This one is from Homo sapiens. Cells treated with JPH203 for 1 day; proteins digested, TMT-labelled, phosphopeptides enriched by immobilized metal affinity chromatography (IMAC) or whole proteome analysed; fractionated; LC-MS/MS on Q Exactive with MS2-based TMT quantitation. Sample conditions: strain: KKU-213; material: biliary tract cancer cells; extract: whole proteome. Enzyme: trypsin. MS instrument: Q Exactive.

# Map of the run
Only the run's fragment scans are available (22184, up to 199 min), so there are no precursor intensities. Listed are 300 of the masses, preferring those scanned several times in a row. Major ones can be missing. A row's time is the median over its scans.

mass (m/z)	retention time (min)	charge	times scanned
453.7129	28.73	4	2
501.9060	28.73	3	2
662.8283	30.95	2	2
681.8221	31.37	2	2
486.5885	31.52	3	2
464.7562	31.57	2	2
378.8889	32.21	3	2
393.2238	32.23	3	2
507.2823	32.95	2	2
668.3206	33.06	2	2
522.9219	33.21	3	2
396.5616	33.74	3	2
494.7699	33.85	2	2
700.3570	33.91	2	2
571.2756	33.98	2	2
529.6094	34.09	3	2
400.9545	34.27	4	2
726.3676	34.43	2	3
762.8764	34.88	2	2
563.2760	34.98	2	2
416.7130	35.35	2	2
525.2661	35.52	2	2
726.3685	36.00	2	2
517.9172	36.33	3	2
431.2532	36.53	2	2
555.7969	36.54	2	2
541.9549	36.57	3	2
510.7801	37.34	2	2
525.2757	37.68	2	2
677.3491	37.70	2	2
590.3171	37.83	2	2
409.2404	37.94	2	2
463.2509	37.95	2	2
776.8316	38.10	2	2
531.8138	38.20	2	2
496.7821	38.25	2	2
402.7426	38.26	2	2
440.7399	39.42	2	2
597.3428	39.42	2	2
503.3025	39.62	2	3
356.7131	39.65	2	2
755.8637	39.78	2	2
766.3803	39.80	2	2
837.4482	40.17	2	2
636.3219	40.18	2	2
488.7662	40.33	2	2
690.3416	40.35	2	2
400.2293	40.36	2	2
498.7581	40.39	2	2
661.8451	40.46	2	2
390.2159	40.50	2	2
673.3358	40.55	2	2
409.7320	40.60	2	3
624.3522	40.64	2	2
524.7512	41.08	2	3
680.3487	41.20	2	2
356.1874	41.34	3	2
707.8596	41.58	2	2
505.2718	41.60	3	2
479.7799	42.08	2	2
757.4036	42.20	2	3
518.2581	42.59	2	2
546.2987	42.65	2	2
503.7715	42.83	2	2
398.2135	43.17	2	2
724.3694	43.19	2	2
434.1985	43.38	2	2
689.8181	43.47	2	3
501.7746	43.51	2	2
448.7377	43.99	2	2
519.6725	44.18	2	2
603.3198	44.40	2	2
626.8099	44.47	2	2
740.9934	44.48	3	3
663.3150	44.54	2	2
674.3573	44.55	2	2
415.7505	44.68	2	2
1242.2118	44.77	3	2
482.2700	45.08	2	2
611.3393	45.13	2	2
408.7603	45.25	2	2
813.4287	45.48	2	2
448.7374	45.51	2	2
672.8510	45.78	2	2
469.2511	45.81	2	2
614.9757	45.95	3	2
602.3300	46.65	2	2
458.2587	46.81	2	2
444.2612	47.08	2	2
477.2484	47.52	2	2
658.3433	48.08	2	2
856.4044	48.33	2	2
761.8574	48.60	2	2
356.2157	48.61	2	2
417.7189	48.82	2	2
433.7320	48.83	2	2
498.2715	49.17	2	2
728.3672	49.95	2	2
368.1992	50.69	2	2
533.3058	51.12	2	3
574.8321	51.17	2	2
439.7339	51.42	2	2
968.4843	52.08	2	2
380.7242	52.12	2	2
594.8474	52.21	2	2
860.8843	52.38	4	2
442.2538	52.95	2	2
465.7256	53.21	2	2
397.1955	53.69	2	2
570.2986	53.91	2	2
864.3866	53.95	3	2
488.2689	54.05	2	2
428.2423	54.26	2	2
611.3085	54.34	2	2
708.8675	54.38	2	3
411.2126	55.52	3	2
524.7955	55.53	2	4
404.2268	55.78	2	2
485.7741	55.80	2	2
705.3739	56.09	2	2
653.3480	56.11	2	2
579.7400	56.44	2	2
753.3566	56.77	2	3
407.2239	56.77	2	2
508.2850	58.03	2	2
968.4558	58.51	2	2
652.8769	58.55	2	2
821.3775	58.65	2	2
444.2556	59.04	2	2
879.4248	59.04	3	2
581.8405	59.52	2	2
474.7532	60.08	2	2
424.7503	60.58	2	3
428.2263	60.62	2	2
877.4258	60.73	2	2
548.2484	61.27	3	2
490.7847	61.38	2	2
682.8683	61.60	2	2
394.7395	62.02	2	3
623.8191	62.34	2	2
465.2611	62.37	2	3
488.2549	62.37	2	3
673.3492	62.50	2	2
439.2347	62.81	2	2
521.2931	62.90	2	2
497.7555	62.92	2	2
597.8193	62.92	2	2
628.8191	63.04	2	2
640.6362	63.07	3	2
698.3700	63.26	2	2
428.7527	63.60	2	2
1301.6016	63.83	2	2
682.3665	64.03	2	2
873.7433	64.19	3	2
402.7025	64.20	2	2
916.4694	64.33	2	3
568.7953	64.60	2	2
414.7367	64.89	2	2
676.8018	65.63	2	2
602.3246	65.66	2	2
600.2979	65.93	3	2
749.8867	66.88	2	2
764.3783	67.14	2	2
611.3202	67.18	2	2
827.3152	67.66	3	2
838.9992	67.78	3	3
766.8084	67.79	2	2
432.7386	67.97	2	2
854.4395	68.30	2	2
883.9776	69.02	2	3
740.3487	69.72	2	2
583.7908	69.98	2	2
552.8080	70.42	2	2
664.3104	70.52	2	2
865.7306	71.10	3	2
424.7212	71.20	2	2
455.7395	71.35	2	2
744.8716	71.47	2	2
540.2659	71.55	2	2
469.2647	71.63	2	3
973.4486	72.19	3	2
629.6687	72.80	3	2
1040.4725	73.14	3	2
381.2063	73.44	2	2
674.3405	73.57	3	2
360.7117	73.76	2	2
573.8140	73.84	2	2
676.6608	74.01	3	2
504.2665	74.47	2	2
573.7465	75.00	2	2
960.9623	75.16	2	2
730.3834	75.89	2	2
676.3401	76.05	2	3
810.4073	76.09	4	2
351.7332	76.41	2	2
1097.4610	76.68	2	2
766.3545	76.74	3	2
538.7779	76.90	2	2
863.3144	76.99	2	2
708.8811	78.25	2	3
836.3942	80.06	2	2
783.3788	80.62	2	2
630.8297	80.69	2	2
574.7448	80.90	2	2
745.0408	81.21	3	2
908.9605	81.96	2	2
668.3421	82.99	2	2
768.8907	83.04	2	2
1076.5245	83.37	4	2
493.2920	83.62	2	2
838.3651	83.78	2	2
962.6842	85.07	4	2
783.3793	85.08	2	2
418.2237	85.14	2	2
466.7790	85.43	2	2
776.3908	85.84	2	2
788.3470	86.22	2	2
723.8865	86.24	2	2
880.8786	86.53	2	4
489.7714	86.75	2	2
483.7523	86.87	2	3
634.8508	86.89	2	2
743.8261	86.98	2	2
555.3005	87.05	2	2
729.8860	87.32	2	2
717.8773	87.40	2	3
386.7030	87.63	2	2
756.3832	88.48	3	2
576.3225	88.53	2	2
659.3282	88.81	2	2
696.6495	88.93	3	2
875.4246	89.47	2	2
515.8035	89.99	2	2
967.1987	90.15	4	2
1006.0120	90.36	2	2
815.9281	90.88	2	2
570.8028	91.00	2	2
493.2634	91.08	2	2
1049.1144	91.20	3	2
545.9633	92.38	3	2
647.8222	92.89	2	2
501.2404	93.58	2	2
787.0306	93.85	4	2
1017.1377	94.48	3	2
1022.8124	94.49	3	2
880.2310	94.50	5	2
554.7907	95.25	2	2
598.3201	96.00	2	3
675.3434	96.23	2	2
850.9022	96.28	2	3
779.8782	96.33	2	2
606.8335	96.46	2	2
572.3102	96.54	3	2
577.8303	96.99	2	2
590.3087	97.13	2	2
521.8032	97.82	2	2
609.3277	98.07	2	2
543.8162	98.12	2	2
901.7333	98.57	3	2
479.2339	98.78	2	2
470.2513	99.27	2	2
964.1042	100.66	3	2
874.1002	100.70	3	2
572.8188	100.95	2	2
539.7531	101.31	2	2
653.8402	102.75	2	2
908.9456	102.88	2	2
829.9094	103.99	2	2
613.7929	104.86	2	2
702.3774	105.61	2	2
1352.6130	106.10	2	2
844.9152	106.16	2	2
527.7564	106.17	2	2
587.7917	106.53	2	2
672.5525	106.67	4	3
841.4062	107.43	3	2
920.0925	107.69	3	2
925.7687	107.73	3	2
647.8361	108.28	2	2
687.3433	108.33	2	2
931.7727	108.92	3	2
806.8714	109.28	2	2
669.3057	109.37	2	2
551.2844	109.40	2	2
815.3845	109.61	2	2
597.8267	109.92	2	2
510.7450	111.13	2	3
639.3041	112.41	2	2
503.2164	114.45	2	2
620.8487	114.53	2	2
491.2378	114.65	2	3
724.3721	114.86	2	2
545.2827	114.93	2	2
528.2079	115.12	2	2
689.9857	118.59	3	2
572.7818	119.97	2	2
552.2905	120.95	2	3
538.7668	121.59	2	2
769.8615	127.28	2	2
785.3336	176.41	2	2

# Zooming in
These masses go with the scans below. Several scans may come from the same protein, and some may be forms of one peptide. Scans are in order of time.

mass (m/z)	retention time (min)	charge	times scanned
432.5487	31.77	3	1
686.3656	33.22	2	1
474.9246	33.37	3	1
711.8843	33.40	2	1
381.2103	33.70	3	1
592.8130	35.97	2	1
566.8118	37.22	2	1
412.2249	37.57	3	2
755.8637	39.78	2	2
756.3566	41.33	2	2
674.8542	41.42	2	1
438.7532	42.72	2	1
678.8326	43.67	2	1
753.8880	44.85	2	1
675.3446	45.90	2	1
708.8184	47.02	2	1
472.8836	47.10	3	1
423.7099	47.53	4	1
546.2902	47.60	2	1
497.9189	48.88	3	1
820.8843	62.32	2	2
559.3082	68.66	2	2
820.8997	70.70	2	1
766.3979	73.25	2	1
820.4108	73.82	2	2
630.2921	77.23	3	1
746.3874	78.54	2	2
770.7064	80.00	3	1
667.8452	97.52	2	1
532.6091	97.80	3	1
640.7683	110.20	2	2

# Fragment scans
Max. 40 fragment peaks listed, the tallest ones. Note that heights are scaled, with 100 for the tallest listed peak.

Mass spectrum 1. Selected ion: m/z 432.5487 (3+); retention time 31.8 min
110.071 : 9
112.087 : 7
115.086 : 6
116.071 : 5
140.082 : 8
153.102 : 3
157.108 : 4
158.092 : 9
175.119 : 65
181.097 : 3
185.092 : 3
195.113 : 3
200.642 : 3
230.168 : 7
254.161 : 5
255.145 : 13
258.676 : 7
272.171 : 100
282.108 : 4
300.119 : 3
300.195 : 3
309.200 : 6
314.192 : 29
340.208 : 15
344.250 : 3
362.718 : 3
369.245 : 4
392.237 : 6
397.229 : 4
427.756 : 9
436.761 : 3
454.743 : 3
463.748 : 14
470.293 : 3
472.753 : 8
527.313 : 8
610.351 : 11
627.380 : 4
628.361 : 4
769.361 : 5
Possible peptides: {"[+229.1629]-RTGT[+79.9663]PSDPR": "probable, 95%"}
Source protein: Catenin delta-1 (CTNND1, O60716)
Identified fragments:
- Imm-R-17, 112.087
- y1-18, 157.108
- y1-17, 158.092
- y1, 175.119
- internal PS, 185.092
- y2-18, 254.161
- y2-17, 255.145
- y2, 272.171
- internal PSD-18, 282.108
- internal PSD, 300.119
- b4-98^2+, 314.192
- b5-98^2+, 362.718
- b7-98^2+, 463.748
- b2-17, 470.293
- b3-17, 527.313
- b4-98, 627.380

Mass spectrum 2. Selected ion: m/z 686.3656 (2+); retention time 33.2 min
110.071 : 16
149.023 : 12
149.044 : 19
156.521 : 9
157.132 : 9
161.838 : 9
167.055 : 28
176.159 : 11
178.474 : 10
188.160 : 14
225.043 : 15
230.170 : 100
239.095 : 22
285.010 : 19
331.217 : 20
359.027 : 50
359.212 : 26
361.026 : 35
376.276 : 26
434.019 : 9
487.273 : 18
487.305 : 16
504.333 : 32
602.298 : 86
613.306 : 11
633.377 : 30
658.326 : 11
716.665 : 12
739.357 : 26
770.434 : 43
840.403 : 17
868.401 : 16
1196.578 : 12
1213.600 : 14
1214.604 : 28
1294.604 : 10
Possible peptides: {"[+229.1629]-EQDHEQK[+229.1629]": "secure, 99%"}
Source protein: Protein POLR1D, isoform 2 (POLR1D, P0DPB5)
Identified fragments:
- Imm-H, 110.071
- intact tag, 230.170
- a1, 331.217
- b1, 359.212
- y1, 376.276
- b2, 487.273
- y2-17, 487.305
- y2, 504.333
- b3, 602.298
- y3, 633.377
- b4, 739.357
- y4, 770.434
- a5, 840.403
- b5, 868.401

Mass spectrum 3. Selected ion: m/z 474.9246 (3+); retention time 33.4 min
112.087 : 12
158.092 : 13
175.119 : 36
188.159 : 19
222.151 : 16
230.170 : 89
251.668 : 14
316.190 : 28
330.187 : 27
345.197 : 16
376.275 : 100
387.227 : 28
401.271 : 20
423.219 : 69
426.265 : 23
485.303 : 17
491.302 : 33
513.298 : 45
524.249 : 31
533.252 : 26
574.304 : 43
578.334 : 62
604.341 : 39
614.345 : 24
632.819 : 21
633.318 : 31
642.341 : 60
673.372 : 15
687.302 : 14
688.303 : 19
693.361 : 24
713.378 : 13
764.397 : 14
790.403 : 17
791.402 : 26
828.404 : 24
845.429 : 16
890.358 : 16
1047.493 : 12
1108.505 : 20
Possible peptides: {"[+229.1629]-GRSEADSDK[+229.1629]": "secure, 99%"}
Source protein: Desmoplakin (DSP, P15924)
Identified fragments:
- Imm-R-17, 112.087
- b2^2+, 222.151
- intact tag, 230.170
- b4^2+, 330.187
- y1, 376.275
- b6^2+, 423.219
- b2-17, 426.265
- y2, 491.302
- b3-17, 513.298
- b8^2+, 524.249
- y3, 578.334
- b4-17, 642.341
- y4, 693.361
- b5-17, 713.378
- y5, 764.397
- b6-17, 828.404
- b6, 845.429
- b8, 1047.493

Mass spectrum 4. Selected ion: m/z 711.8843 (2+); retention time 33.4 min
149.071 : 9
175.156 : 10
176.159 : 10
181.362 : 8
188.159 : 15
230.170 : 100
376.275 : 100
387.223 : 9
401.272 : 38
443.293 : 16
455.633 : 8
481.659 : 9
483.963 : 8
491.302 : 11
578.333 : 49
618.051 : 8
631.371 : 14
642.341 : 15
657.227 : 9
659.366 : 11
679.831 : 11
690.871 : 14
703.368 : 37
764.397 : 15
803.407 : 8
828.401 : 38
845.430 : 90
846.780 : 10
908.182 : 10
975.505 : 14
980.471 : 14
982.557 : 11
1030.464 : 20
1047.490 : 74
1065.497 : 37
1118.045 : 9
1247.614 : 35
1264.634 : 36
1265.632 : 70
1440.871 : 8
The same neutral mass as scan 3, in a different charge state and at about the same time. Shared peaks include that scan's b6, b8, y1, y2, y3 and y5.
Possible peptides: {"[+229.1629]-GRSEADSDK[+229.1629]": "secure, 99%"}
Source protein: Desmoplakin (DSP, P15924)
Identified fragments:
- intact tag, 230.170
- y1, 376.275
- b2, 443.293
- y2, 491.302
- y3, 578.333
- a4, 631.371
- b4-17, 642.341
- b4, 659.366
- parent-17^2+, 703.368
- y5, 764.397
- b6-17, 828.401
- b6, 845.430
- y7, 980.471
- b8-17, 1030.464
- b8, 1047.490

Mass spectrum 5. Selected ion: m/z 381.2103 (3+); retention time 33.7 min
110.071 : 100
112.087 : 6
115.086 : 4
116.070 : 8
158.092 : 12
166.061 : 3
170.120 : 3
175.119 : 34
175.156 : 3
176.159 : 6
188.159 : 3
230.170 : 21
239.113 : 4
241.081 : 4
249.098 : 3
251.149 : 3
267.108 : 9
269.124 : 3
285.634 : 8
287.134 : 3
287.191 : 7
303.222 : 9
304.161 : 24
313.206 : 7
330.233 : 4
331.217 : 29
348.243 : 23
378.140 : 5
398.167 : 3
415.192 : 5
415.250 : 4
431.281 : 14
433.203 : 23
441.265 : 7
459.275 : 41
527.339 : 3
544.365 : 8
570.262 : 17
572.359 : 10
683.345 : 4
Possible peptides: {"[+229.1629]-TQLHEER": "secure, 99%"}
Source protein: Thyroid receptor-interacting protein 11 (TRIP11, Q15643)
Identified fragments:
- Imm-H, 110.071
- Imm-R-17, 112.087
- y1-17, 158.092
- y1, 175.119
- intact tag, 230.170
- internal HE-28, 239.113
- internal HE-18, 249.098
- internal LH, 251.149
- internal HE, 267.108
- y4^2+, 285.634
- y2-17, 287.134
- a1, 303.222
- y2, 304.161
- b1, 331.217
- y3-18, 415.192
- a2, 431.281
- y3, 433.203
- b2-18, 441.265
- b2, 459.275
- a3, 544.365
- y4, 570.262
- b3, 572.359
- y5, 683.345

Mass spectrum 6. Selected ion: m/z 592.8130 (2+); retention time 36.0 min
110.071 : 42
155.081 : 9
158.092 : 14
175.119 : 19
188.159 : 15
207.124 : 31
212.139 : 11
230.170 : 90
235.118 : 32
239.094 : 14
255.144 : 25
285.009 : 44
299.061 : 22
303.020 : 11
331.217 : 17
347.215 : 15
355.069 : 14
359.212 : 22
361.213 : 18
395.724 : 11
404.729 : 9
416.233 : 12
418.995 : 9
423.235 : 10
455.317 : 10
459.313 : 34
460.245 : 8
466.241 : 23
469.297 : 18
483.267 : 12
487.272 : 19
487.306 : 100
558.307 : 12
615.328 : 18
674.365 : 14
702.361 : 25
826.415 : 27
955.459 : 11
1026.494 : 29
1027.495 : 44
Possible peptides: {"[+229.1629]-EGAAGSPGGPR": "secure, 99%"}
Source protein: Smoothelin (SMTN, P53814)
Identified fragments:
- y1-17, 158.092
- y1, 175.119
- intact tag, 230.170
- y2-17, 255.144
- a1, 331.217
- b1, 359.212
- b2, 416.233
- y5-17, 466.241
- y5, 483.267
- b3, 487.272
- b4, 558.307
- b5, 615.328
- a6, 674.365
- b6, 702.361
- y10, 826.415

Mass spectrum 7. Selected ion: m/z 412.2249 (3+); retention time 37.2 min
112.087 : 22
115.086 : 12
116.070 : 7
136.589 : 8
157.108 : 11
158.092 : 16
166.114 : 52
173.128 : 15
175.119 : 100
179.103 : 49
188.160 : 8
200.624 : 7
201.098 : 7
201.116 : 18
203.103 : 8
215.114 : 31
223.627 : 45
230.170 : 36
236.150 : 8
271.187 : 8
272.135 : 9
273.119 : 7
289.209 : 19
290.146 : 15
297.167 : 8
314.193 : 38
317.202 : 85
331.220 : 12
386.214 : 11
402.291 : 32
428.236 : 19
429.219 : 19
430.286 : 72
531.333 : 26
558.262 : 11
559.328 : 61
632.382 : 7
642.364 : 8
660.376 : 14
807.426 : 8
Possible peptides: {"[+229.1629]-SLETEN[+0.9840]RR": "secure, 99%"}
Source protein: Keratin, type I cytoskeletal 18 (KRT18, P05783) (or a close relative)
Identified fragments:
- Imm-R-17, 112.087
- y1-18, 157.108
- y1-17, 158.092
- y2^2+, 166.114
- y1, 175.119
- y3-17^2+, 215.114
- y3^2+, 223.627
- intact tag, 230.170
- internal N[+0.9840]R, 272.135
- a1, 289.209
- y2-17, 314.193
- b1, 317.202
- y2, 331.220
- a2, 402.291
- y3-18, 428.236
- y3-17, 429.219
- b2, 430.286
- a3, 531.333
- y4-17, 558.262
- b3, 559.328
- a4, 632.382
- b4-18, 642.364
- b4, 660.376

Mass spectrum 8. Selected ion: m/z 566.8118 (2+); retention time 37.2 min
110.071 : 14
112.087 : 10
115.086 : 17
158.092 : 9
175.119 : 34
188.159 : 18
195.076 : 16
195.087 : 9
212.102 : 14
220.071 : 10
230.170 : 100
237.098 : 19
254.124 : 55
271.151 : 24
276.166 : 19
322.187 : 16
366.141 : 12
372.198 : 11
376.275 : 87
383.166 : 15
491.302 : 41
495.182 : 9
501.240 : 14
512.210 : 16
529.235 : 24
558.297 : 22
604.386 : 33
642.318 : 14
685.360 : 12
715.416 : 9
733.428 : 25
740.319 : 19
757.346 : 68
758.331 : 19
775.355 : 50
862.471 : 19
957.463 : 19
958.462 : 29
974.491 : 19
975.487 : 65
Possible peptides: {"NREELDK[+229.1629]": "secure, 99%"}
Source protein: Keratin, type I cytoskeletal 18 (KRT18, P05783) (or a close relative)
Identified fragments:
- Imm-R-17, 112.087
- intact tag, 230.170
- b2-17, 254.124
- b2, 271.151
- a3, 372.198
- y1, 376.275
- b3-17, 383.166
- y2, 491.302
- a4, 501.240
- b4-17, 512.210
- b4, 529.235
- parent-17^2+, 558.297
- y3, 604.386
- b5, 642.318
- y4-18, 715.416
- y4, 733.428
- b6-17, 740.319
- b6, 757.346
- y5, 862.471

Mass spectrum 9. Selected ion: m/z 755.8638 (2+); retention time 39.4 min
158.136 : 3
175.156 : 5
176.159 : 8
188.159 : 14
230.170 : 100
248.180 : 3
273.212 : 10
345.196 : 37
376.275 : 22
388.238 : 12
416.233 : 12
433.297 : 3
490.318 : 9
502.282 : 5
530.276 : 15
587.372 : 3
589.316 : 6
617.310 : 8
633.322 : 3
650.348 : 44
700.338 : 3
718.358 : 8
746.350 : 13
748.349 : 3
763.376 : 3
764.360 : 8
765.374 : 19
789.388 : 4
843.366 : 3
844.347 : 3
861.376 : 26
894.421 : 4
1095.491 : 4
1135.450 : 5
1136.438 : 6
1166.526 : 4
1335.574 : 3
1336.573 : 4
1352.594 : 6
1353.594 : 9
Possible peptides: {"[+229.1629]-DANSEN[+0.9840]C[+57.0215]NK[+229.1629]": "secure, 99%"}
Source protein: Desmoplakin (DSP, P15924)
Identified fragments:
- intact tag, 230.170
- b1, 345.196
- y1, 376.275
- a2, 388.238
- b2, 416.233
- y2, 490.318
- a3, 502.282
- b3, 530.276
- a4, 589.316
- b4, 617.310
- y3-17, 633.322
- y3, 650.348
- a5, 718.358
- b5, 746.350
- y4-17, 748.349
- y4, 765.374
- b6-18, 843.366
- b6-17, 844.347
- b6, 861.376
- y5, 894.421
- y7, 1095.491
- b8, 1135.450
- y8, 1166.526

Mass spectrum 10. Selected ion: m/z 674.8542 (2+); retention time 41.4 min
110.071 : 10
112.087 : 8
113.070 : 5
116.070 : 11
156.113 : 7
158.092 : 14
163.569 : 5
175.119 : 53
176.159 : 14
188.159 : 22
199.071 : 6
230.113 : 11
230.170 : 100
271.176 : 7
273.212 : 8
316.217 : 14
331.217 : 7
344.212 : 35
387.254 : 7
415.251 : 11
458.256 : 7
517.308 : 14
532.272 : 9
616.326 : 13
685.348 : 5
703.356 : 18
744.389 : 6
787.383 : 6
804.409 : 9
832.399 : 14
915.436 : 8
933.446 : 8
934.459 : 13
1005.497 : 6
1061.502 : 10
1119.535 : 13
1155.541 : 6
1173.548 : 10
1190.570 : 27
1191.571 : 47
Possible peptides: {"[+229.1629]-NAGSGSETQLR": "secure, 99%"}
Source protein: Nucleolar MIF4G domain-containing protein 1 (NOM1, Q5C9Z4)
Identified fragments:
- Imm-R-17, 112.087
- y1-17, 158.092
- y1, 175.119
- internal TQ, 230.113
- intact tag, 230.170
- y2-17, 271.176
- a1, 316.217
- b1, 344.212
- a2, 387.254
- b2, 415.251
- y4, 517.308
- b5, 616.326
- b6-18, 685.348
- b6, 703.356
- a7, 804.409
- b7, 832.399
- b8-18, 915.436
- b8, 933.446
- y9, 934.459
- y10, 1005.497
- b9, 1061.502

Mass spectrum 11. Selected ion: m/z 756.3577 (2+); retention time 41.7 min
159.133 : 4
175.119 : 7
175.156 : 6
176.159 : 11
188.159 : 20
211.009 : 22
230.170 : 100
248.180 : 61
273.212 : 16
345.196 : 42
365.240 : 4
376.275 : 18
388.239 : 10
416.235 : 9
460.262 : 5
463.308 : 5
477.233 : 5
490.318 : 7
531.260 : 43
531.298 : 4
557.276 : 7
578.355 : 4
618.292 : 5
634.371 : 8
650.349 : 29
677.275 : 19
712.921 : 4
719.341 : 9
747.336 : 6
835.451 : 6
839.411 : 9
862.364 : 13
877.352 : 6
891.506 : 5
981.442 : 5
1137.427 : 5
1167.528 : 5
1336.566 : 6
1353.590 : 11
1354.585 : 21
Compared with scan 9, this peptide measures about 0.99 Da heavier. The peaks in common include scan 9's b1, b2, y1, y2 and y3. Moved by the same mass: scan 9's b3 to 531.260, b4 to 618.292, b5 to 747.336, b6 to 862.364.
Possible peptides: {"[+229.1629]-DAN[+0.9840]SEN[+0.9840]C[+57.0215]NK[+229.1629]": "secure, 99%"}
Source protein: Desmoplakin (DSP, P15924)
Identified fragments:
- intact tag, 230.170
- b1, 345.196
- y1, 376.275
- a2, 388.239
- b2, 416.235
- y2, 490.318
- b3, 531.260
- b4, 618.292
- y3, 650.349
- a5, 719.341
- b5, 747.336
- b6, 862.364
- y6, 981.442

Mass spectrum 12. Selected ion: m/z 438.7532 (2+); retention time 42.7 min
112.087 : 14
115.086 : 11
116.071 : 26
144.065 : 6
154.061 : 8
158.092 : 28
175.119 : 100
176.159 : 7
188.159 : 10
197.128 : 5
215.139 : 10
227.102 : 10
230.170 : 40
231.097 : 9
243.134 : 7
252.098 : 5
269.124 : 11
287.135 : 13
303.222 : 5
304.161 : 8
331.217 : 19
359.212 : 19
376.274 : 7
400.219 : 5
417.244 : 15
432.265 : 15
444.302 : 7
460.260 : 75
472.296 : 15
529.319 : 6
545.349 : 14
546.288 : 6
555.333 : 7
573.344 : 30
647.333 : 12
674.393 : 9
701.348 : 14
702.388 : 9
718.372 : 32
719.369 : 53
Possible peptides: not identified

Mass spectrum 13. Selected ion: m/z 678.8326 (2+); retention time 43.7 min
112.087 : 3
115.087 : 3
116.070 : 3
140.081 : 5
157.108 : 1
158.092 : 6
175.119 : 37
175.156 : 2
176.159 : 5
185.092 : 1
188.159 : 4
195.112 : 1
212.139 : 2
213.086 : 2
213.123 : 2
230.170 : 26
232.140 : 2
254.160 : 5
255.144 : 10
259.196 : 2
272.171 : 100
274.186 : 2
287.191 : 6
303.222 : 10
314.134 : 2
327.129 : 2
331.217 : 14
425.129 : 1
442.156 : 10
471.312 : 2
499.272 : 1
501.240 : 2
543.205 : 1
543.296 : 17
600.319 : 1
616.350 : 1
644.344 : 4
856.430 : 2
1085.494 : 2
Possible peptides: {"[+229.1629]-TPDTPN[+0.9840]NDPR": "secure, 98%"}
Source protein: Serine/threonine-protein kinase N2 (PKN2, Q16513)
Identified fragments:
- Imm-R-17, 112.087
- y1-18, 157.108
- y1-17, 158.092
- y1, 175.119
- internal PD-28, 185.092
- internal PD, 213.086
- intact tag, 230.170
- y2-18, 254.160
- y2-17, 255.144
- y2, 272.171
- a1, 303.222
- internal PDT, 314.134
- internal PN[+0.9840]N, 327.129
- b1, 331.217
- internal PN[+0.9840]ND, 442.156
- y4, 501.240
- b3, 543.296
- a4, 616.350
- b4, 644.344
- b6, 856.430
- b8, 1085.494

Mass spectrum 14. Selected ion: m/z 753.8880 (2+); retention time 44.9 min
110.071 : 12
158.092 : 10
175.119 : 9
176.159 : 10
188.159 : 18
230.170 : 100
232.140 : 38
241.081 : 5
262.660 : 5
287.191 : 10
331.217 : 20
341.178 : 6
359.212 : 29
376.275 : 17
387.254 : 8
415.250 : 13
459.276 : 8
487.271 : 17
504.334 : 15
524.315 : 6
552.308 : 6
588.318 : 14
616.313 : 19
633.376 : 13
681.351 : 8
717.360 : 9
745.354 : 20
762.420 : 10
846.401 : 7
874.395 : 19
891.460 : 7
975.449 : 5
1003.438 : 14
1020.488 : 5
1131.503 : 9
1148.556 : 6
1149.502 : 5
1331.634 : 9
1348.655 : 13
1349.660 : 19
Possible peptides: {"[+229.1629]-EQEEEEQK[+229.1629]": "secure, 99%"}
Source protein: Apoptotic chromatin condensation inducer in the nucleus (ACIN1, Q9UKV3) (or a close relative)
Identified fragments:
- intact tag, 230.170
- a1, 331.217
- b1, 359.212
- y1, 376.275
- a2, 459.276
- b2, 487.271
- y2, 504.334
- a3, 588.318
- b3, 616.313
- y3, 633.376
- a4, 717.360
- b4, 745.354
- y4, 762.420
- a5, 846.401
- b5, 874.395
- y5, 891.460
- a6, 975.449
- b6, 1003.438
- b7, 1131.503
- y7, 1148.556

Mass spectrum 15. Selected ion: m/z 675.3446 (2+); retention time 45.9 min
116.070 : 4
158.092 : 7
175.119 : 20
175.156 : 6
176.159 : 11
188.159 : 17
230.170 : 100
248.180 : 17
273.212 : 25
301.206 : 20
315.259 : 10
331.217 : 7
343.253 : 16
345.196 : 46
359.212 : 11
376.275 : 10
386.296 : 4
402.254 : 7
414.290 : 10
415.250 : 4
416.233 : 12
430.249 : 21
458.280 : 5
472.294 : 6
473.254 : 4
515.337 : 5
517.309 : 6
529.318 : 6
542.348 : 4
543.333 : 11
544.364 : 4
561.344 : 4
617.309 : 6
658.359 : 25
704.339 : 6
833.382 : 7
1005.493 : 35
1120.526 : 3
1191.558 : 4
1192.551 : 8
Against scan 10, the neutral mass is about 0.98 Da heavier. Shared peaks include that scan's y1, y4 and y10. Shifted by that mass: that scan's b1 to 345.196, b2 to 416.233, b5 to 617.309, b6 to 704.339, b7 to 833.382.
Possible peptides: {"[+229.1629]-N[+0.9840]AGSGSETQLR": "secure, 99%"}
Source protein: Nucleolar MIF4G domain-containing protein 1 (NOM1, Q5C9Z4)
Identified fragments:
- y1-17, 158.092
- y1, 175.119
- intact tag, 230.170
- b1, 345.196
- b2, 416.233
- b3, 473.254
- y4, 517.309
- b5, 617.309
- b6, 704.339
- b7, 833.382
- y10, 1005.493

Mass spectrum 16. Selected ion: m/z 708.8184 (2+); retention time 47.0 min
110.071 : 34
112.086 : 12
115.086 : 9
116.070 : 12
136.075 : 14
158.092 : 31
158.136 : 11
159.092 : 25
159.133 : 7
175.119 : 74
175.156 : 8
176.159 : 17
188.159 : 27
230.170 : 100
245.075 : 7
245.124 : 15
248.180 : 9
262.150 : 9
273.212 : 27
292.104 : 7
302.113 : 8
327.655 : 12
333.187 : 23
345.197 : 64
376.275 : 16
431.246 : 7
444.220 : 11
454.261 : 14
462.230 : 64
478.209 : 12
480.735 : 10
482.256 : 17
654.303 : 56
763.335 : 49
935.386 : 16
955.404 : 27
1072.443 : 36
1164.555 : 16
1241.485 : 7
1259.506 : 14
Possible peptides: {"[+229.1629]-DHGDWDEASR": "secure, 99%"}
Source protein: Protein CREG1 (CREG1, O75629)
Identified fragments:
- Imm-H, 110.071
- Imm-R-17, 112.086
- y1-17, 158.092
- Imm-W, 159.092
- y1, 175.119
- intact tag, 230.170
- internal DE, 245.075
- y2-17, 245.124
- y2, 262.150
- internal DW, 302.113
- y3, 333.187
- b1, 345.197
- y4-18, 444.220
- a2, 454.261
- y4, 462.230
- b6^2+, 478.209
- b2, 482.256
- b4, 654.303
- y6, 763.335
- y8, 935.386
- b6, 955.404
- y9, 1072.443

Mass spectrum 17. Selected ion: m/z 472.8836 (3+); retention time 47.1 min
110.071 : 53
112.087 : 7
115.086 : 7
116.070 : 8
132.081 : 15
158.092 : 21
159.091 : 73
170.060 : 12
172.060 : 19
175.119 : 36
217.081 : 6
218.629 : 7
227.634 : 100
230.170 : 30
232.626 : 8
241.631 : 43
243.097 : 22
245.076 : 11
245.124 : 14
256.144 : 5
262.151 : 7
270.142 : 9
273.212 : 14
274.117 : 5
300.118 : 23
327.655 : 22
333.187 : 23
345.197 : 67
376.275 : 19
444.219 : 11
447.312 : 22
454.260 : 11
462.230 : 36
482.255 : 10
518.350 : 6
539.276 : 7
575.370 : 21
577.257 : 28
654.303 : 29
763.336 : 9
Same neutral mass as scan 16, at another charge and at about the same time. Shared peaks include scan 16's b1, b2, b4, y1, y2, y3, y4 and y6.
Possible peptides: {"[+229.1629]-DHGDWDEASR": "secure, 99%"}
Source protein: Protein CREG1 (CREG1, O75629)
Identified fragments:
- Imm-H, 110.071
- Imm-R-17, 112.087
- y1-17, 158.092
- Imm-W, 159.091
- y1, 175.119
- internal DE-28, 217.081
- intact tag, 230.170
- b2-18^2+, 232.626
- b2^2+, 241.631
- internal DE, 245.076
- y2-17, 245.124
- y2, 262.151
- b3^2+, 270.142
- b4^2+, 327.655
- y3, 333.187
- b1, 345.197
- y4-18, 444.219
- a2, 454.260
- y4, 462.230
- b2, 482.255
- b3, 539.276
- y5, 577.257
- b4, 654.303
- y6, 763.336

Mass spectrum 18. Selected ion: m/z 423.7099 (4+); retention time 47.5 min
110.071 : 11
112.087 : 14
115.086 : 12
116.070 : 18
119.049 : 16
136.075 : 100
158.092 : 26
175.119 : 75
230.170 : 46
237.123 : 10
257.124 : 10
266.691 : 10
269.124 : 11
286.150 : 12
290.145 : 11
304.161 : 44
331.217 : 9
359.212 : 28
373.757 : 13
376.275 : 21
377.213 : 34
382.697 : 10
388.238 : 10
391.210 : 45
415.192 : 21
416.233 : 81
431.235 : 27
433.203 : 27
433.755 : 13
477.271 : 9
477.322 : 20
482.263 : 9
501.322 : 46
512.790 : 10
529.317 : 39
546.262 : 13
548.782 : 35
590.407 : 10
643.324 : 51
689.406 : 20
Possible peptides: {"[+229.1629]-HREELSDYEER": "secure, 99%"}
Source protein: Thyroid receptor-interacting protein 11 (TRIP11, Q15643)
Identified fragments:
- Imm-H, 110.071
- Imm-R-17, 112.087
- Imm-Y, 136.075
- y1-17, 158.092
- y1, 175.119
- intact tag, 230.170
- y2-18, 286.150
- y2, 304.161
- b4-17^2+, 382.697
- b4^2+, 391.210
- y3-18, 415.192
- y3, 433.203
- b6-18^2+, 482.263
- b7^2+, 548.782

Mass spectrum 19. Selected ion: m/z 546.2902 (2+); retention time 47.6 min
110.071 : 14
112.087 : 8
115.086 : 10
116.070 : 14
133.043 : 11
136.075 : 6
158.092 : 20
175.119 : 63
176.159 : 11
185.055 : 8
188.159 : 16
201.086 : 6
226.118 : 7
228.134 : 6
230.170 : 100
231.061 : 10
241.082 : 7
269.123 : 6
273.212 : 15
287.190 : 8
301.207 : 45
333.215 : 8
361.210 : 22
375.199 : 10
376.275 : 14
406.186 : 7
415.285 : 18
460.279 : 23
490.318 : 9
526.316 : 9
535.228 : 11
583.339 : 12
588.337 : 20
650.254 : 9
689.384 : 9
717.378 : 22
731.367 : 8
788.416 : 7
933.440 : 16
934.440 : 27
Possible peptides: {"[+229.1629]-MVQEAER": "secure, 99%"}
Source protein: Heat shock-related 70 kDa protein 2 (HSPA2, P54652)
Identified fragments:
- Imm-R-17, 112.087
- y1-17, 158.092
- y1, 175.119
- intact tag, 230.170
- a1, 333.215
- b1, 361.210
- y3, 375.199
- b2, 460.279
- b3, 588.337
- a4, 689.384
- b4, 717.378
- y6, 731.367
- b5, 788.416

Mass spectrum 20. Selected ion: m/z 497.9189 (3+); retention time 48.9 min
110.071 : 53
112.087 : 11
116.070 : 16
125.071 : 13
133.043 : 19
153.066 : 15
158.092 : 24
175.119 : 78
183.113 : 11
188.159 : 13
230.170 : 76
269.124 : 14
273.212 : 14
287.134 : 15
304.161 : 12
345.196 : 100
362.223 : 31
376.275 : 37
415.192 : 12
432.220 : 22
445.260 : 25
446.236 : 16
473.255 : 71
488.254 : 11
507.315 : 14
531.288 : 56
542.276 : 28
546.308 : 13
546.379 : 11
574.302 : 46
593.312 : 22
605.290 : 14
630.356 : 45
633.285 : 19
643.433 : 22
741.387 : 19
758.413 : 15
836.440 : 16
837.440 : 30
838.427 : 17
Possible peptides: {"[+229.1629]-N[+0.9840]QC[+57.0215]TQVVQER": "secure, 98%"}
Source protein: Desmoplakin (DSP, P15924)
Identified fragments:
- Imm-R-17, 112.087
- Imm-C(cam), 133.043
- y1-17, 158.092
- y1, 175.119
- intact tag, 230.170
- y2-17, 287.134
- y2, 304.161
- b1, 345.196
- y3-17, 415.192
- y3, 432.220
- a2, 445.260
- b2, 473.255
- y4, 531.288
- a3, 605.290
- y5, 630.356
- b3, 633.285
- y6-17, 741.387
- y6, 758.413

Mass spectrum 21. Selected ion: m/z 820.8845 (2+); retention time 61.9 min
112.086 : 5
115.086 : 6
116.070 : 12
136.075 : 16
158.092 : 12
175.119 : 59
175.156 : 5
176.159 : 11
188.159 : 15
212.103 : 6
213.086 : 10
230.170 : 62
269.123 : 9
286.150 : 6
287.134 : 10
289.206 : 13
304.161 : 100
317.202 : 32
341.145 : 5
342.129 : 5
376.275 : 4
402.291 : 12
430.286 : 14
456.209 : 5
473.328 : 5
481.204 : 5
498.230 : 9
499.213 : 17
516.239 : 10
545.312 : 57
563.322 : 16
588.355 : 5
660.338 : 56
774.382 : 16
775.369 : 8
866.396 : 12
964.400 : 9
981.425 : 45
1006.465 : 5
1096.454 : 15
Possible peptides: {"[+229.1629]-SLDN[+0.9840]NYSTPN[+0.9840]ER": "secure, 99%"}
Source protein: Catenin delta-1 (CTNND1, O60716)
Identified fragments:
- Imm-R-17, 112.086
- Imm-Y, 136.075
- y1-17, 158.092
- y1, 175.119
- internal PN[+0.9840], 213.086
- intact tag, 230.170
- y2-18, 286.150
- y2-17, 287.134
- a1, 289.206
- y2, 304.161
- b1, 317.202
- internal PN[+0.9840]E, 342.129
- a2, 402.291
- b2, 430.286
- y4-18, 498.230
- y4-17, 499.213
- y4, 516.239
- b3, 545.312
- b4, 660.338
- b5, 774.382
- y8-17, 964.400
- y8, 981.425
- b7-18, 1006.465
- y9, 1096.454

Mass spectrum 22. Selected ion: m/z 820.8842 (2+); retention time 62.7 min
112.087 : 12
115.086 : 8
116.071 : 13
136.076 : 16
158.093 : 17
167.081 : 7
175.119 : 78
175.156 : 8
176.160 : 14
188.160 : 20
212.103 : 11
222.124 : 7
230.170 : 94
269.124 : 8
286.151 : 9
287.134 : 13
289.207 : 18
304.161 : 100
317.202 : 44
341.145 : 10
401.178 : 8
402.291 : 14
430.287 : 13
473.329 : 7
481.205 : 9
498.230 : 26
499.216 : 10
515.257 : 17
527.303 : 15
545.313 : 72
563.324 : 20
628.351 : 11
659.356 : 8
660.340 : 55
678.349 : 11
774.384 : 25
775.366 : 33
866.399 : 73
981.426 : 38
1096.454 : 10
Same precursor as scan 21. A modification may sit on another residue here, which would move the fragments between the two sites. The peaks in common include that scan's b1, b2, b3, b4, y1, y2, y8 and y9.
Possible peptides: {"[+229.1629]-SLDN[+0.9840]N[+0.9840]YSTPNER": "secure, 98%"}
Source protein: Catenin delta-1 (CTNND1, O60716)
Identified fragments:
- Imm-R-17, 112.087
- Imm-Y, 136.076
- y1-17, 158.093
- y1, 175.119
- internal PN, 212.103
- intact tag, 230.170
- y2-18, 286.151
- y2-17, 287.134
- a1, 289.207
- y2, 304.161
- b1, 317.202
- internal PNE, 341.145
- y3-17, 401.178
- a2, 402.291
- b2, 430.287
- y4-17, 498.230
- y4, 515.257
- b3-18, 527.303
- b3, 545.313
- b4, 660.340
- b5, 775.366
- y7, 866.399
- y8, 981.426
- y9, 1096.454

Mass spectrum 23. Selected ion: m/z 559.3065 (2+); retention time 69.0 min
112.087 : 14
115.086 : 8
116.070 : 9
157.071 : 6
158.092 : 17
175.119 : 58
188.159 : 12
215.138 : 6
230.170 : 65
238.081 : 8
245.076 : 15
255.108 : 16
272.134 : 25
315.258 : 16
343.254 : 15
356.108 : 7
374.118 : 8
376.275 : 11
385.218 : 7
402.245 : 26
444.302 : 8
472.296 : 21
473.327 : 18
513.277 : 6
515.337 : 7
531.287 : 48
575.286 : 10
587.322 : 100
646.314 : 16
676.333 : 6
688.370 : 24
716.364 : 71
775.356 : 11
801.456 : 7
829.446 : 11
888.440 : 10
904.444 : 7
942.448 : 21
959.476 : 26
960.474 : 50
Possible peptides: {"[+229.1629]-LEDELNR": "favoured, 70%", "[+229.1629]-IEDELNR": "outside chance, 15%", "[+229.1629]-LEDEINR": "outside chance, 15%"}
Source protein: Desmoplakin (DSP, P15924) (or a close relative)
Identified fragments for the first candidate:
- Imm-R-17, 112.087
- y1-17, 158.092
- y1, 175.119
- intact tag, 230.170
- internal ED, 245.076
- y2-17, 272.134
- a1, 315.258
- b1, 343.254
- internal EDE-18, 356.108
- internal EDE, 374.118
- y3-17, 385.218
- y3, 402.245
- a2, 444.302
- b2, 472.296
- y4-18, 513.277
- y4, 531.287
- b3, 587.322
- y5, 646.314
- a4, 688.370
- b4, 716.364
- y6, 775.356
- a5, 801.456
- b5, 829.446

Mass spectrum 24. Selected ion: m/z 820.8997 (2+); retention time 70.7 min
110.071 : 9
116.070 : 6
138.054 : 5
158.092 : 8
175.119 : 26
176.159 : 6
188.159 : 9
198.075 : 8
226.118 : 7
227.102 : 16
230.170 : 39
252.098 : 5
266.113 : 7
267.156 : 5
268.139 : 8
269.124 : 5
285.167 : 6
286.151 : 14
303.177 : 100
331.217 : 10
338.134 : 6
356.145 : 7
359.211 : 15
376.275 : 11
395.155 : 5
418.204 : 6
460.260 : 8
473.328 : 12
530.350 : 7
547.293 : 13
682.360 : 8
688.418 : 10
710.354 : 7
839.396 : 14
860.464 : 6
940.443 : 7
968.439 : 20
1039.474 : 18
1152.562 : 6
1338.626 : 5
Possible peptides: {"[+229.1629]-ETSYEEALAN[+0.9840]QR": "secure, 99%"}
Source protein: Ribosome-binding protein 1 (RRBP1, Q9P2E9)
Identified fragments:
- y1-17, 158.092
- y1, 175.119
- intact tag, 230.170
- y2-18, 285.167
- y2-17, 286.151
- y2, 303.177
- a1, 331.217
- b1, 359.211
- y3, 418.204
- b2, 460.260
- b3, 547.293
- a4, 682.360
- b4, 710.354
- b5, 839.396
- a6, 940.443
- b6, 968.439
- b7, 1039.474
- b8, 1152.562
- b10, 1338.626

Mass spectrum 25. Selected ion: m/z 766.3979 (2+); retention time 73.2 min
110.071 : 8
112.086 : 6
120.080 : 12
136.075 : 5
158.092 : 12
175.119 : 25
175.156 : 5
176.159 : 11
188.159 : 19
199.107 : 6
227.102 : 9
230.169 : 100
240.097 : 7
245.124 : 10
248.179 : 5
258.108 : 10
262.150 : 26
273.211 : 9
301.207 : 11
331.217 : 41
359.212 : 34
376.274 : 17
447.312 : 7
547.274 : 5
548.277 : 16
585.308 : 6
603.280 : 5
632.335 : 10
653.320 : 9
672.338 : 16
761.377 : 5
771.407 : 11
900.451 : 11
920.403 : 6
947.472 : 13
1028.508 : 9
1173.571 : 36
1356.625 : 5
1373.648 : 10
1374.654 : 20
Possible peptides: {"[+229.1629]-EPESVEQLESR": "probable, 90%"}
Source protein: Sorting nexin-8 (SNX8, Q9Y5X2)
Identified fragments:
- Imm-R-17, 112.086
- y1-17, 158.092
- y1, 175.119
- internal PE-28, 199.107
- internal PE, 227.102
- intact tag, 230.169
- internal EQ-18, 240.097
- y2-17, 245.124
- internal EQ, 258.108
- y2, 262.150
- a1, 331.217
- b1, 359.212
- b3, 585.308
- y5, 632.335
- b4, 672.338
- y6, 761.377
- b5, 771.407
- b6, 900.451
- y8, 947.472
- b7, 1028.508
- y10, 1173.571

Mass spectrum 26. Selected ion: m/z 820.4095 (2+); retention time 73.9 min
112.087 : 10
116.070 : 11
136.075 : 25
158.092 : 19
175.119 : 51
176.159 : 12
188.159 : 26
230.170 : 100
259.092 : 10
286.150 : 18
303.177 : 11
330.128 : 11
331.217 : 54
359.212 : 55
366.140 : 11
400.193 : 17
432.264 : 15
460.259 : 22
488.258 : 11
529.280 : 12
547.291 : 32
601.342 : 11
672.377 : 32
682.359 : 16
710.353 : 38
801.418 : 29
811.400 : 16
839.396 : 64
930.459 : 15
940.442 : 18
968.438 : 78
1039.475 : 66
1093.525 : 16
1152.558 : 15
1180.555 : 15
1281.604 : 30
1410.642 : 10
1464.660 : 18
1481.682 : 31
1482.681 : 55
Against scan 24, the neutral mass is about 0.98 Da lighter. Shared peaks include scan 24's b3, b4, b5, b6, b7, b8, y1 and y2.
Possible peptides: {"[+229.1629]-ETSYEEALANQR": "secure, 99%"}
Source protein: Ribosome-binding protein 1 (RRBP1, Q9P2E9)
Identified fragments:
- Imm-R-17, 112.087
- Imm-Y, 136.075
- y1-17, 158.092
- y1, 175.119
- intact tag, 230.170
- internal EE, 259.092
- y2-17, 286.150
- y2, 303.177
- internal EEA, 330.128
- a1, 331.217
- b1, 359.212
- y3-17, 400.193
- a2, 432.264
- b2, 460.259
- y4, 488.258
- b3-18, 529.280
- b3, 547.291
- y5, 601.342
- y6, 672.377
- a4, 682.359
- b4, 710.353
- y7, 801.418
- parent-18^2+, 811.400
- b5, 839.396
- y8, 930.459
- a6, 940.442
- b6, 968.438
- b7, 1039.475
- y9, 1093.525
- b8, 1152.558
- y10, 1180.555
- y11, 1281.604

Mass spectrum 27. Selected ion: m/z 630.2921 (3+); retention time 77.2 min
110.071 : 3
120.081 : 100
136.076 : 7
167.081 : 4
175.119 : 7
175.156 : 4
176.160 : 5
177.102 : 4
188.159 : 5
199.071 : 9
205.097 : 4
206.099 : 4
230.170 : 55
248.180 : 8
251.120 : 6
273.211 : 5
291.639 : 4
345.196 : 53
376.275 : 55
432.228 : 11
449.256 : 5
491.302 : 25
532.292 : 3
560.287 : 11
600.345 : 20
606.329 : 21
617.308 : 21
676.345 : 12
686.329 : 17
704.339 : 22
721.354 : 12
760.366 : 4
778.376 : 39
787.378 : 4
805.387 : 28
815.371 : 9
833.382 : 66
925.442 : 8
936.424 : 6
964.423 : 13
Possible peptides: {"[+229.1629]-N[+0.9840]SQGSEMFGDDDK[+229.1629]": "secure, 99%"}
Source protein: Desmoplakin (DSP, P15924)
Identified fragments:
- Imm-F, 120.081
- internal FG-28, 177.102
- internal FG, 205.097
- intact tag, 230.170
- b1, 345.196
- y1, 376.275
- b2, 432.228
- y2, 491.302
- a3, 532.292
- b3, 560.287
- y3, 606.329
- b4, 617.308
- a5, 676.345
- b5-18, 686.329
- b5, 704.339
- y4, 721.354
- y5-18, 760.366
- y5, 778.376
- a6, 805.387
- b6-18, 815.371
- b6, 833.382
- y6, 925.442
- a7, 936.424
- b7, 964.423

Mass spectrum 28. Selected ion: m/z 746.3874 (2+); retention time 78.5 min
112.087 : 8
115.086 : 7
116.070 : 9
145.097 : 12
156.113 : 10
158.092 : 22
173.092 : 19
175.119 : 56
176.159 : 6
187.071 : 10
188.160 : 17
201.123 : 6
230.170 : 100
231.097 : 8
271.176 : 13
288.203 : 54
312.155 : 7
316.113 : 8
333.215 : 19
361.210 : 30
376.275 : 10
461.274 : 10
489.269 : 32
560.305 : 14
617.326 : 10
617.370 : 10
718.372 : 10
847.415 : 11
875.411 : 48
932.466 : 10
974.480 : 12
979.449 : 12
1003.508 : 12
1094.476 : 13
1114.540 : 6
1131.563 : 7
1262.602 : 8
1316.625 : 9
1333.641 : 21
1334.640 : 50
Possible peptides: {"[+229.1629]-MQAGEEVTELR": "secure, 99%"}
Source protein: RNA-binding protein 26 (RBM26, Q5T8P6)
Identified fragments:
- Imm-R-17, 112.087
- y1-17, 158.092
- y1, 175.119
- internal GE, 187.071
- internal VT, 201.123
- intact tag, 230.170
- internal TE, 231.097
- y2-17, 271.176
- y2, 288.203
- internal GEE, 316.113
- a1, 333.215
- b1, 361.210
- a2, 461.274
- b2, 489.269
- b3, 560.305
- b4, 617.326
- a6, 847.415
- b6, 875.411
- y8, 932.466
- b7, 974.480
- y9, 1003.508
- y10-17, 1114.540
- y10, 1131.563

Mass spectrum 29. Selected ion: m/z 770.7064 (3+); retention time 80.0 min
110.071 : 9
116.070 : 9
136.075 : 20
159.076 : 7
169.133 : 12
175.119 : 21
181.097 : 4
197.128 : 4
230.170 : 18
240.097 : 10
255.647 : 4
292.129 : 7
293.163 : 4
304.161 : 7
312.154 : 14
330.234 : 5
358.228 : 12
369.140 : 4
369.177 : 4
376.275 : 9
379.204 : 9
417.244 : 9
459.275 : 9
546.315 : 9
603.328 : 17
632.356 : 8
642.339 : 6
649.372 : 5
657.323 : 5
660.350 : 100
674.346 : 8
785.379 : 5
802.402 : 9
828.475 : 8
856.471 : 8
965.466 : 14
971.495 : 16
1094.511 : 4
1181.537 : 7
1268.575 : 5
Possible peptides: {"[+229.1629]-QTSGGPVDASSEYQQELER": "secure, 99%"}
Source protein: ATP synthase peripheral stalk subunit F6, mitochondrial (ATP5PF, P18859)
Identified fragments:
- Imm-Y, 136.075
- internal AS, 159.076
- internal PV-28, 169.133
- y1, 175.119
- internal PV, 197.128
- intact tag, 230.170
- internal YQ, 292.129
- y2, 304.161
- internal PVD, 312.154
- a1, 330.234
- b1, 358.228
- internal GPVD, 369.177
- y3, 417.244
- b2, 459.275
- b4, 603.328
- a5, 632.356
- b5-18, 642.339
- y5-17, 657.323
- b5, 660.350
- y5, 674.346
- y6-17, 785.379
- y6, 802.402
- a7, 828.475
- b7, 856.471
- y7, 965.466
- b8, 971.495
- y8, 1094.511
- y9, 1181.537
- y10, 1268.575

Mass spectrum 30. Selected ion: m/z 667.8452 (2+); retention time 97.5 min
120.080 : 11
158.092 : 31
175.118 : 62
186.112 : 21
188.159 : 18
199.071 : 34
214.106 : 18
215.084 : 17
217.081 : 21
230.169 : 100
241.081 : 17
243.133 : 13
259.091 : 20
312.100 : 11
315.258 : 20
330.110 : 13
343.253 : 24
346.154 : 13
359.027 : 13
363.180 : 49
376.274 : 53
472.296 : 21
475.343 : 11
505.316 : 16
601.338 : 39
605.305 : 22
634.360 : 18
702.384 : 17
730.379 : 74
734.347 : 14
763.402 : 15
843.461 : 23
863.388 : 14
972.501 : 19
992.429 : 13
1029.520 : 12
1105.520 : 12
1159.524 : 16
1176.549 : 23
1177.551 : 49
Possible peptides: {"[+229.1629]-LEEELEGMR": "secure, 99%"}
Source protein: Desmoplakin (DSP, P15924)
Identified fragments:
- y1-17, 158.092
- y1, 175.118
- intact tag, 230.169
- internal EE-18, 241.081
- internal EL, 243.133
- internal EE, 259.091
- a1, 315.258
- b1, 343.253
- y3-17, 346.154
- y3, 363.180
- b2, 472.296
- b3, 601.338
- y5, 605.305
- a4, 702.384
- b4, 730.379
- y6, 734.347
- b5, 843.461
- y7, 863.388
- b6, 972.501
- y8, 992.429
- b7, 1029.520

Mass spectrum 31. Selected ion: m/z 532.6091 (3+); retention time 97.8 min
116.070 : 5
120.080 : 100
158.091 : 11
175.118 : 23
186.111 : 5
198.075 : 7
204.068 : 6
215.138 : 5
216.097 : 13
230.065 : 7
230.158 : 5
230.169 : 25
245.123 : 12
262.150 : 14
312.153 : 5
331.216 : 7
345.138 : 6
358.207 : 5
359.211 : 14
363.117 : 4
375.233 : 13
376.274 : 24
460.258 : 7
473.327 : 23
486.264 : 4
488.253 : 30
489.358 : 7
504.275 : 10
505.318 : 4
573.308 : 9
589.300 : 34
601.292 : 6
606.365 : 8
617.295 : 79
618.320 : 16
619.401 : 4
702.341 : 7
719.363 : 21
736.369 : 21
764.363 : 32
Possible peptides: {"[+229.1629]-EEEFLTNELSR": "secure, 99%"}
Source protein: Coiled-coil domain-containing protein 6 (CCDC6, Q16204)
Identified fragments:
- Imm-F, 120.080
- y1-17, 158.091
- y1, 175.118
- internal LT, 215.138
- internal TN, 216.097
- intact tag, 230.169
- y2-17, 245.123
- y2, 262.150
- a1, 331.216
- internal TNE, 345.138
- y3-17, 358.207
- b1, 359.211
- y3, 375.233
- a2, 460.258
- y4-18, 486.264
- b2, 488.253
- y4, 504.275
- a3, 589.300
- y5-17, 601.292
- b3, 617.295
- y5, 618.320
- y6-17, 702.341
- y6, 719.363
- a4, 736.369
- b4, 764.363

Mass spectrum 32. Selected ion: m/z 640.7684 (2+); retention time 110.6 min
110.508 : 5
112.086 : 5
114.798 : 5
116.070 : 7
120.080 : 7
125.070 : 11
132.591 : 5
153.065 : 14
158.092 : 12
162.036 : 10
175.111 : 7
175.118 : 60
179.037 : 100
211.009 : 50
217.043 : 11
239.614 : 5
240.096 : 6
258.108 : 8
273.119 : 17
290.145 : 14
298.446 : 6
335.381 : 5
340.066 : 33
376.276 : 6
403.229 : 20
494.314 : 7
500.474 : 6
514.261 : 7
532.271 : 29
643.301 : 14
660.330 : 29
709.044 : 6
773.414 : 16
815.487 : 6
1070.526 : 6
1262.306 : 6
Possible peptides: none found

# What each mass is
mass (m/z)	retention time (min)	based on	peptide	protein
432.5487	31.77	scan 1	[+229.1629]-RTGT[+79.9663]PSDPR	CTNND1
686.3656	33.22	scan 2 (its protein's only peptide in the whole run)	[+229.1629]-EQDHEQK[+229.1629]	POLR1D (rests on one peptide)
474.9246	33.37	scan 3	[+229.1629]-GRSEADSDK[+229.1629]	DSP
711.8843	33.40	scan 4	[+229.1629]-GRSEADSDK[+229.1629]	DSP
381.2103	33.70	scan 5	[+229.1629]-TQLHEER	TRIP11
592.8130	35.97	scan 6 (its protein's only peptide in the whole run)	[+229.1629]-EGAAGSPGGPR	SMTN (rests on one peptide)
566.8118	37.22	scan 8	NREELDK[+229.1629]	KRT18 (or a close relative)
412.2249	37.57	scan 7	[+229.1629]-SLETEN[+0.9840]RR	KRT18 (or a close relative)
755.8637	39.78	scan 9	[+229.1629]-DANSEN[+0.9840]C[+57.0215]NK[+229.1629]	DSP
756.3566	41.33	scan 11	[+229.1629]-DAN[+0.9840]SEN[+0.9840]C[+57.0215]NK[+229.1629]	DSP
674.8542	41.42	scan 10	[+229.1629]-NAGSGSETQLR	NOM1
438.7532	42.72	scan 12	no label	-
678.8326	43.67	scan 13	[+229.1629]-TPDTPN[+0.9840]NDPR	PKN2
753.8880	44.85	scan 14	[+229.1629]-EQEEEEQK[+229.1629]	ACIN1 (or a close relative)
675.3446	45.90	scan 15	[+229.1629]-N[+0.9840]AGSGSETQLR	NOM1
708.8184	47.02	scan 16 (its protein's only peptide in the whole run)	[+229.1629]-DHGDWDEASR	CREG1 (rests on one peptide)
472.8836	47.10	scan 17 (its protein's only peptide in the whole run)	[+229.1629]-DHGDWDEASR	CREG1 (rests on one peptide)
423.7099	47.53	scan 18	[+229.1629]-HREELSDYEER	TRIP11
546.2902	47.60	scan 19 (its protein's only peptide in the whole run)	[+229.1629]-MVQEAER	HSPA2 (rests on one peptide)
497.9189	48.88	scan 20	[+229.1629]-N[+0.9840]QC[+57.0215]TQVVQER	DSP
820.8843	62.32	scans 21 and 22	[+229.1629]-SLDN[+0.9840]NYSTPN[+0.9840]ER	CTNND1
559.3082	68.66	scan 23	[+229.1629]-LEDELNR (I or L uncertain)	DSP (or a close relative)
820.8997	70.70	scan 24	[+229.1629]-ETSYEEALAN[+0.9840]QR	RRBP1
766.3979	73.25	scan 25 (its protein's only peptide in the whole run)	[+229.1629]-EPESVEQLESR	SNX8 (rests on one peptide)
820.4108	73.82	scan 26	[+229.1629]-ETSYEEALANQR	RRBP1
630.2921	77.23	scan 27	[+229.1629]-N[+0.9840]SQGSEMFGDDDK[+229.1629]	DSP
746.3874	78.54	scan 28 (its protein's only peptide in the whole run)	[+229.1629]-MQAGEEVTELR	RBM26 (rests on one peptide)
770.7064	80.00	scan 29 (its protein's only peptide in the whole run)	[+229.1629]-QTSGGPVDASSEYQQELER	ATP5PF (rests on one peptide)
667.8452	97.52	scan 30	[+229.1629]-LEEELEGMR	DSP
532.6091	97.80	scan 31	[+229.1629]-EEEFLTNELSR	CCDC6
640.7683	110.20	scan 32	no label	-

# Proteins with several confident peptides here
- Scans 1, 21 and 22: 2 peptides of Catenin delta-1 (CTNND1, O60716). These scans cover residues 307-315 and 899-910 of its 968 residues.
- Scans 3, 4, 9, 11, 20, 23, 27 and 30: 6 peptides of Desmoplakin (DSP, P15924). These scans cover residues 593-605, 1046-1054, 1594-1602, 1737-1745, 1803-1812 and 1832-1838 of its 2871 residues. 1 of the peptides could also come from a close relative.
- Scans 5 and 18: 2 peptides of Thyroid receptor-interacting protein 11 (TRIP11, Q15643). These scans cover residues 254-264 and 977-983 of its 1979 residues.
- Scans 7 and 8: 2 peptides of Keratin, type I cytoskeletal 18 (KRT18, P05783). These scans cover residues 100-107 and 263-269 of its 430 residues. 1 of the peptides could also come from a close relative.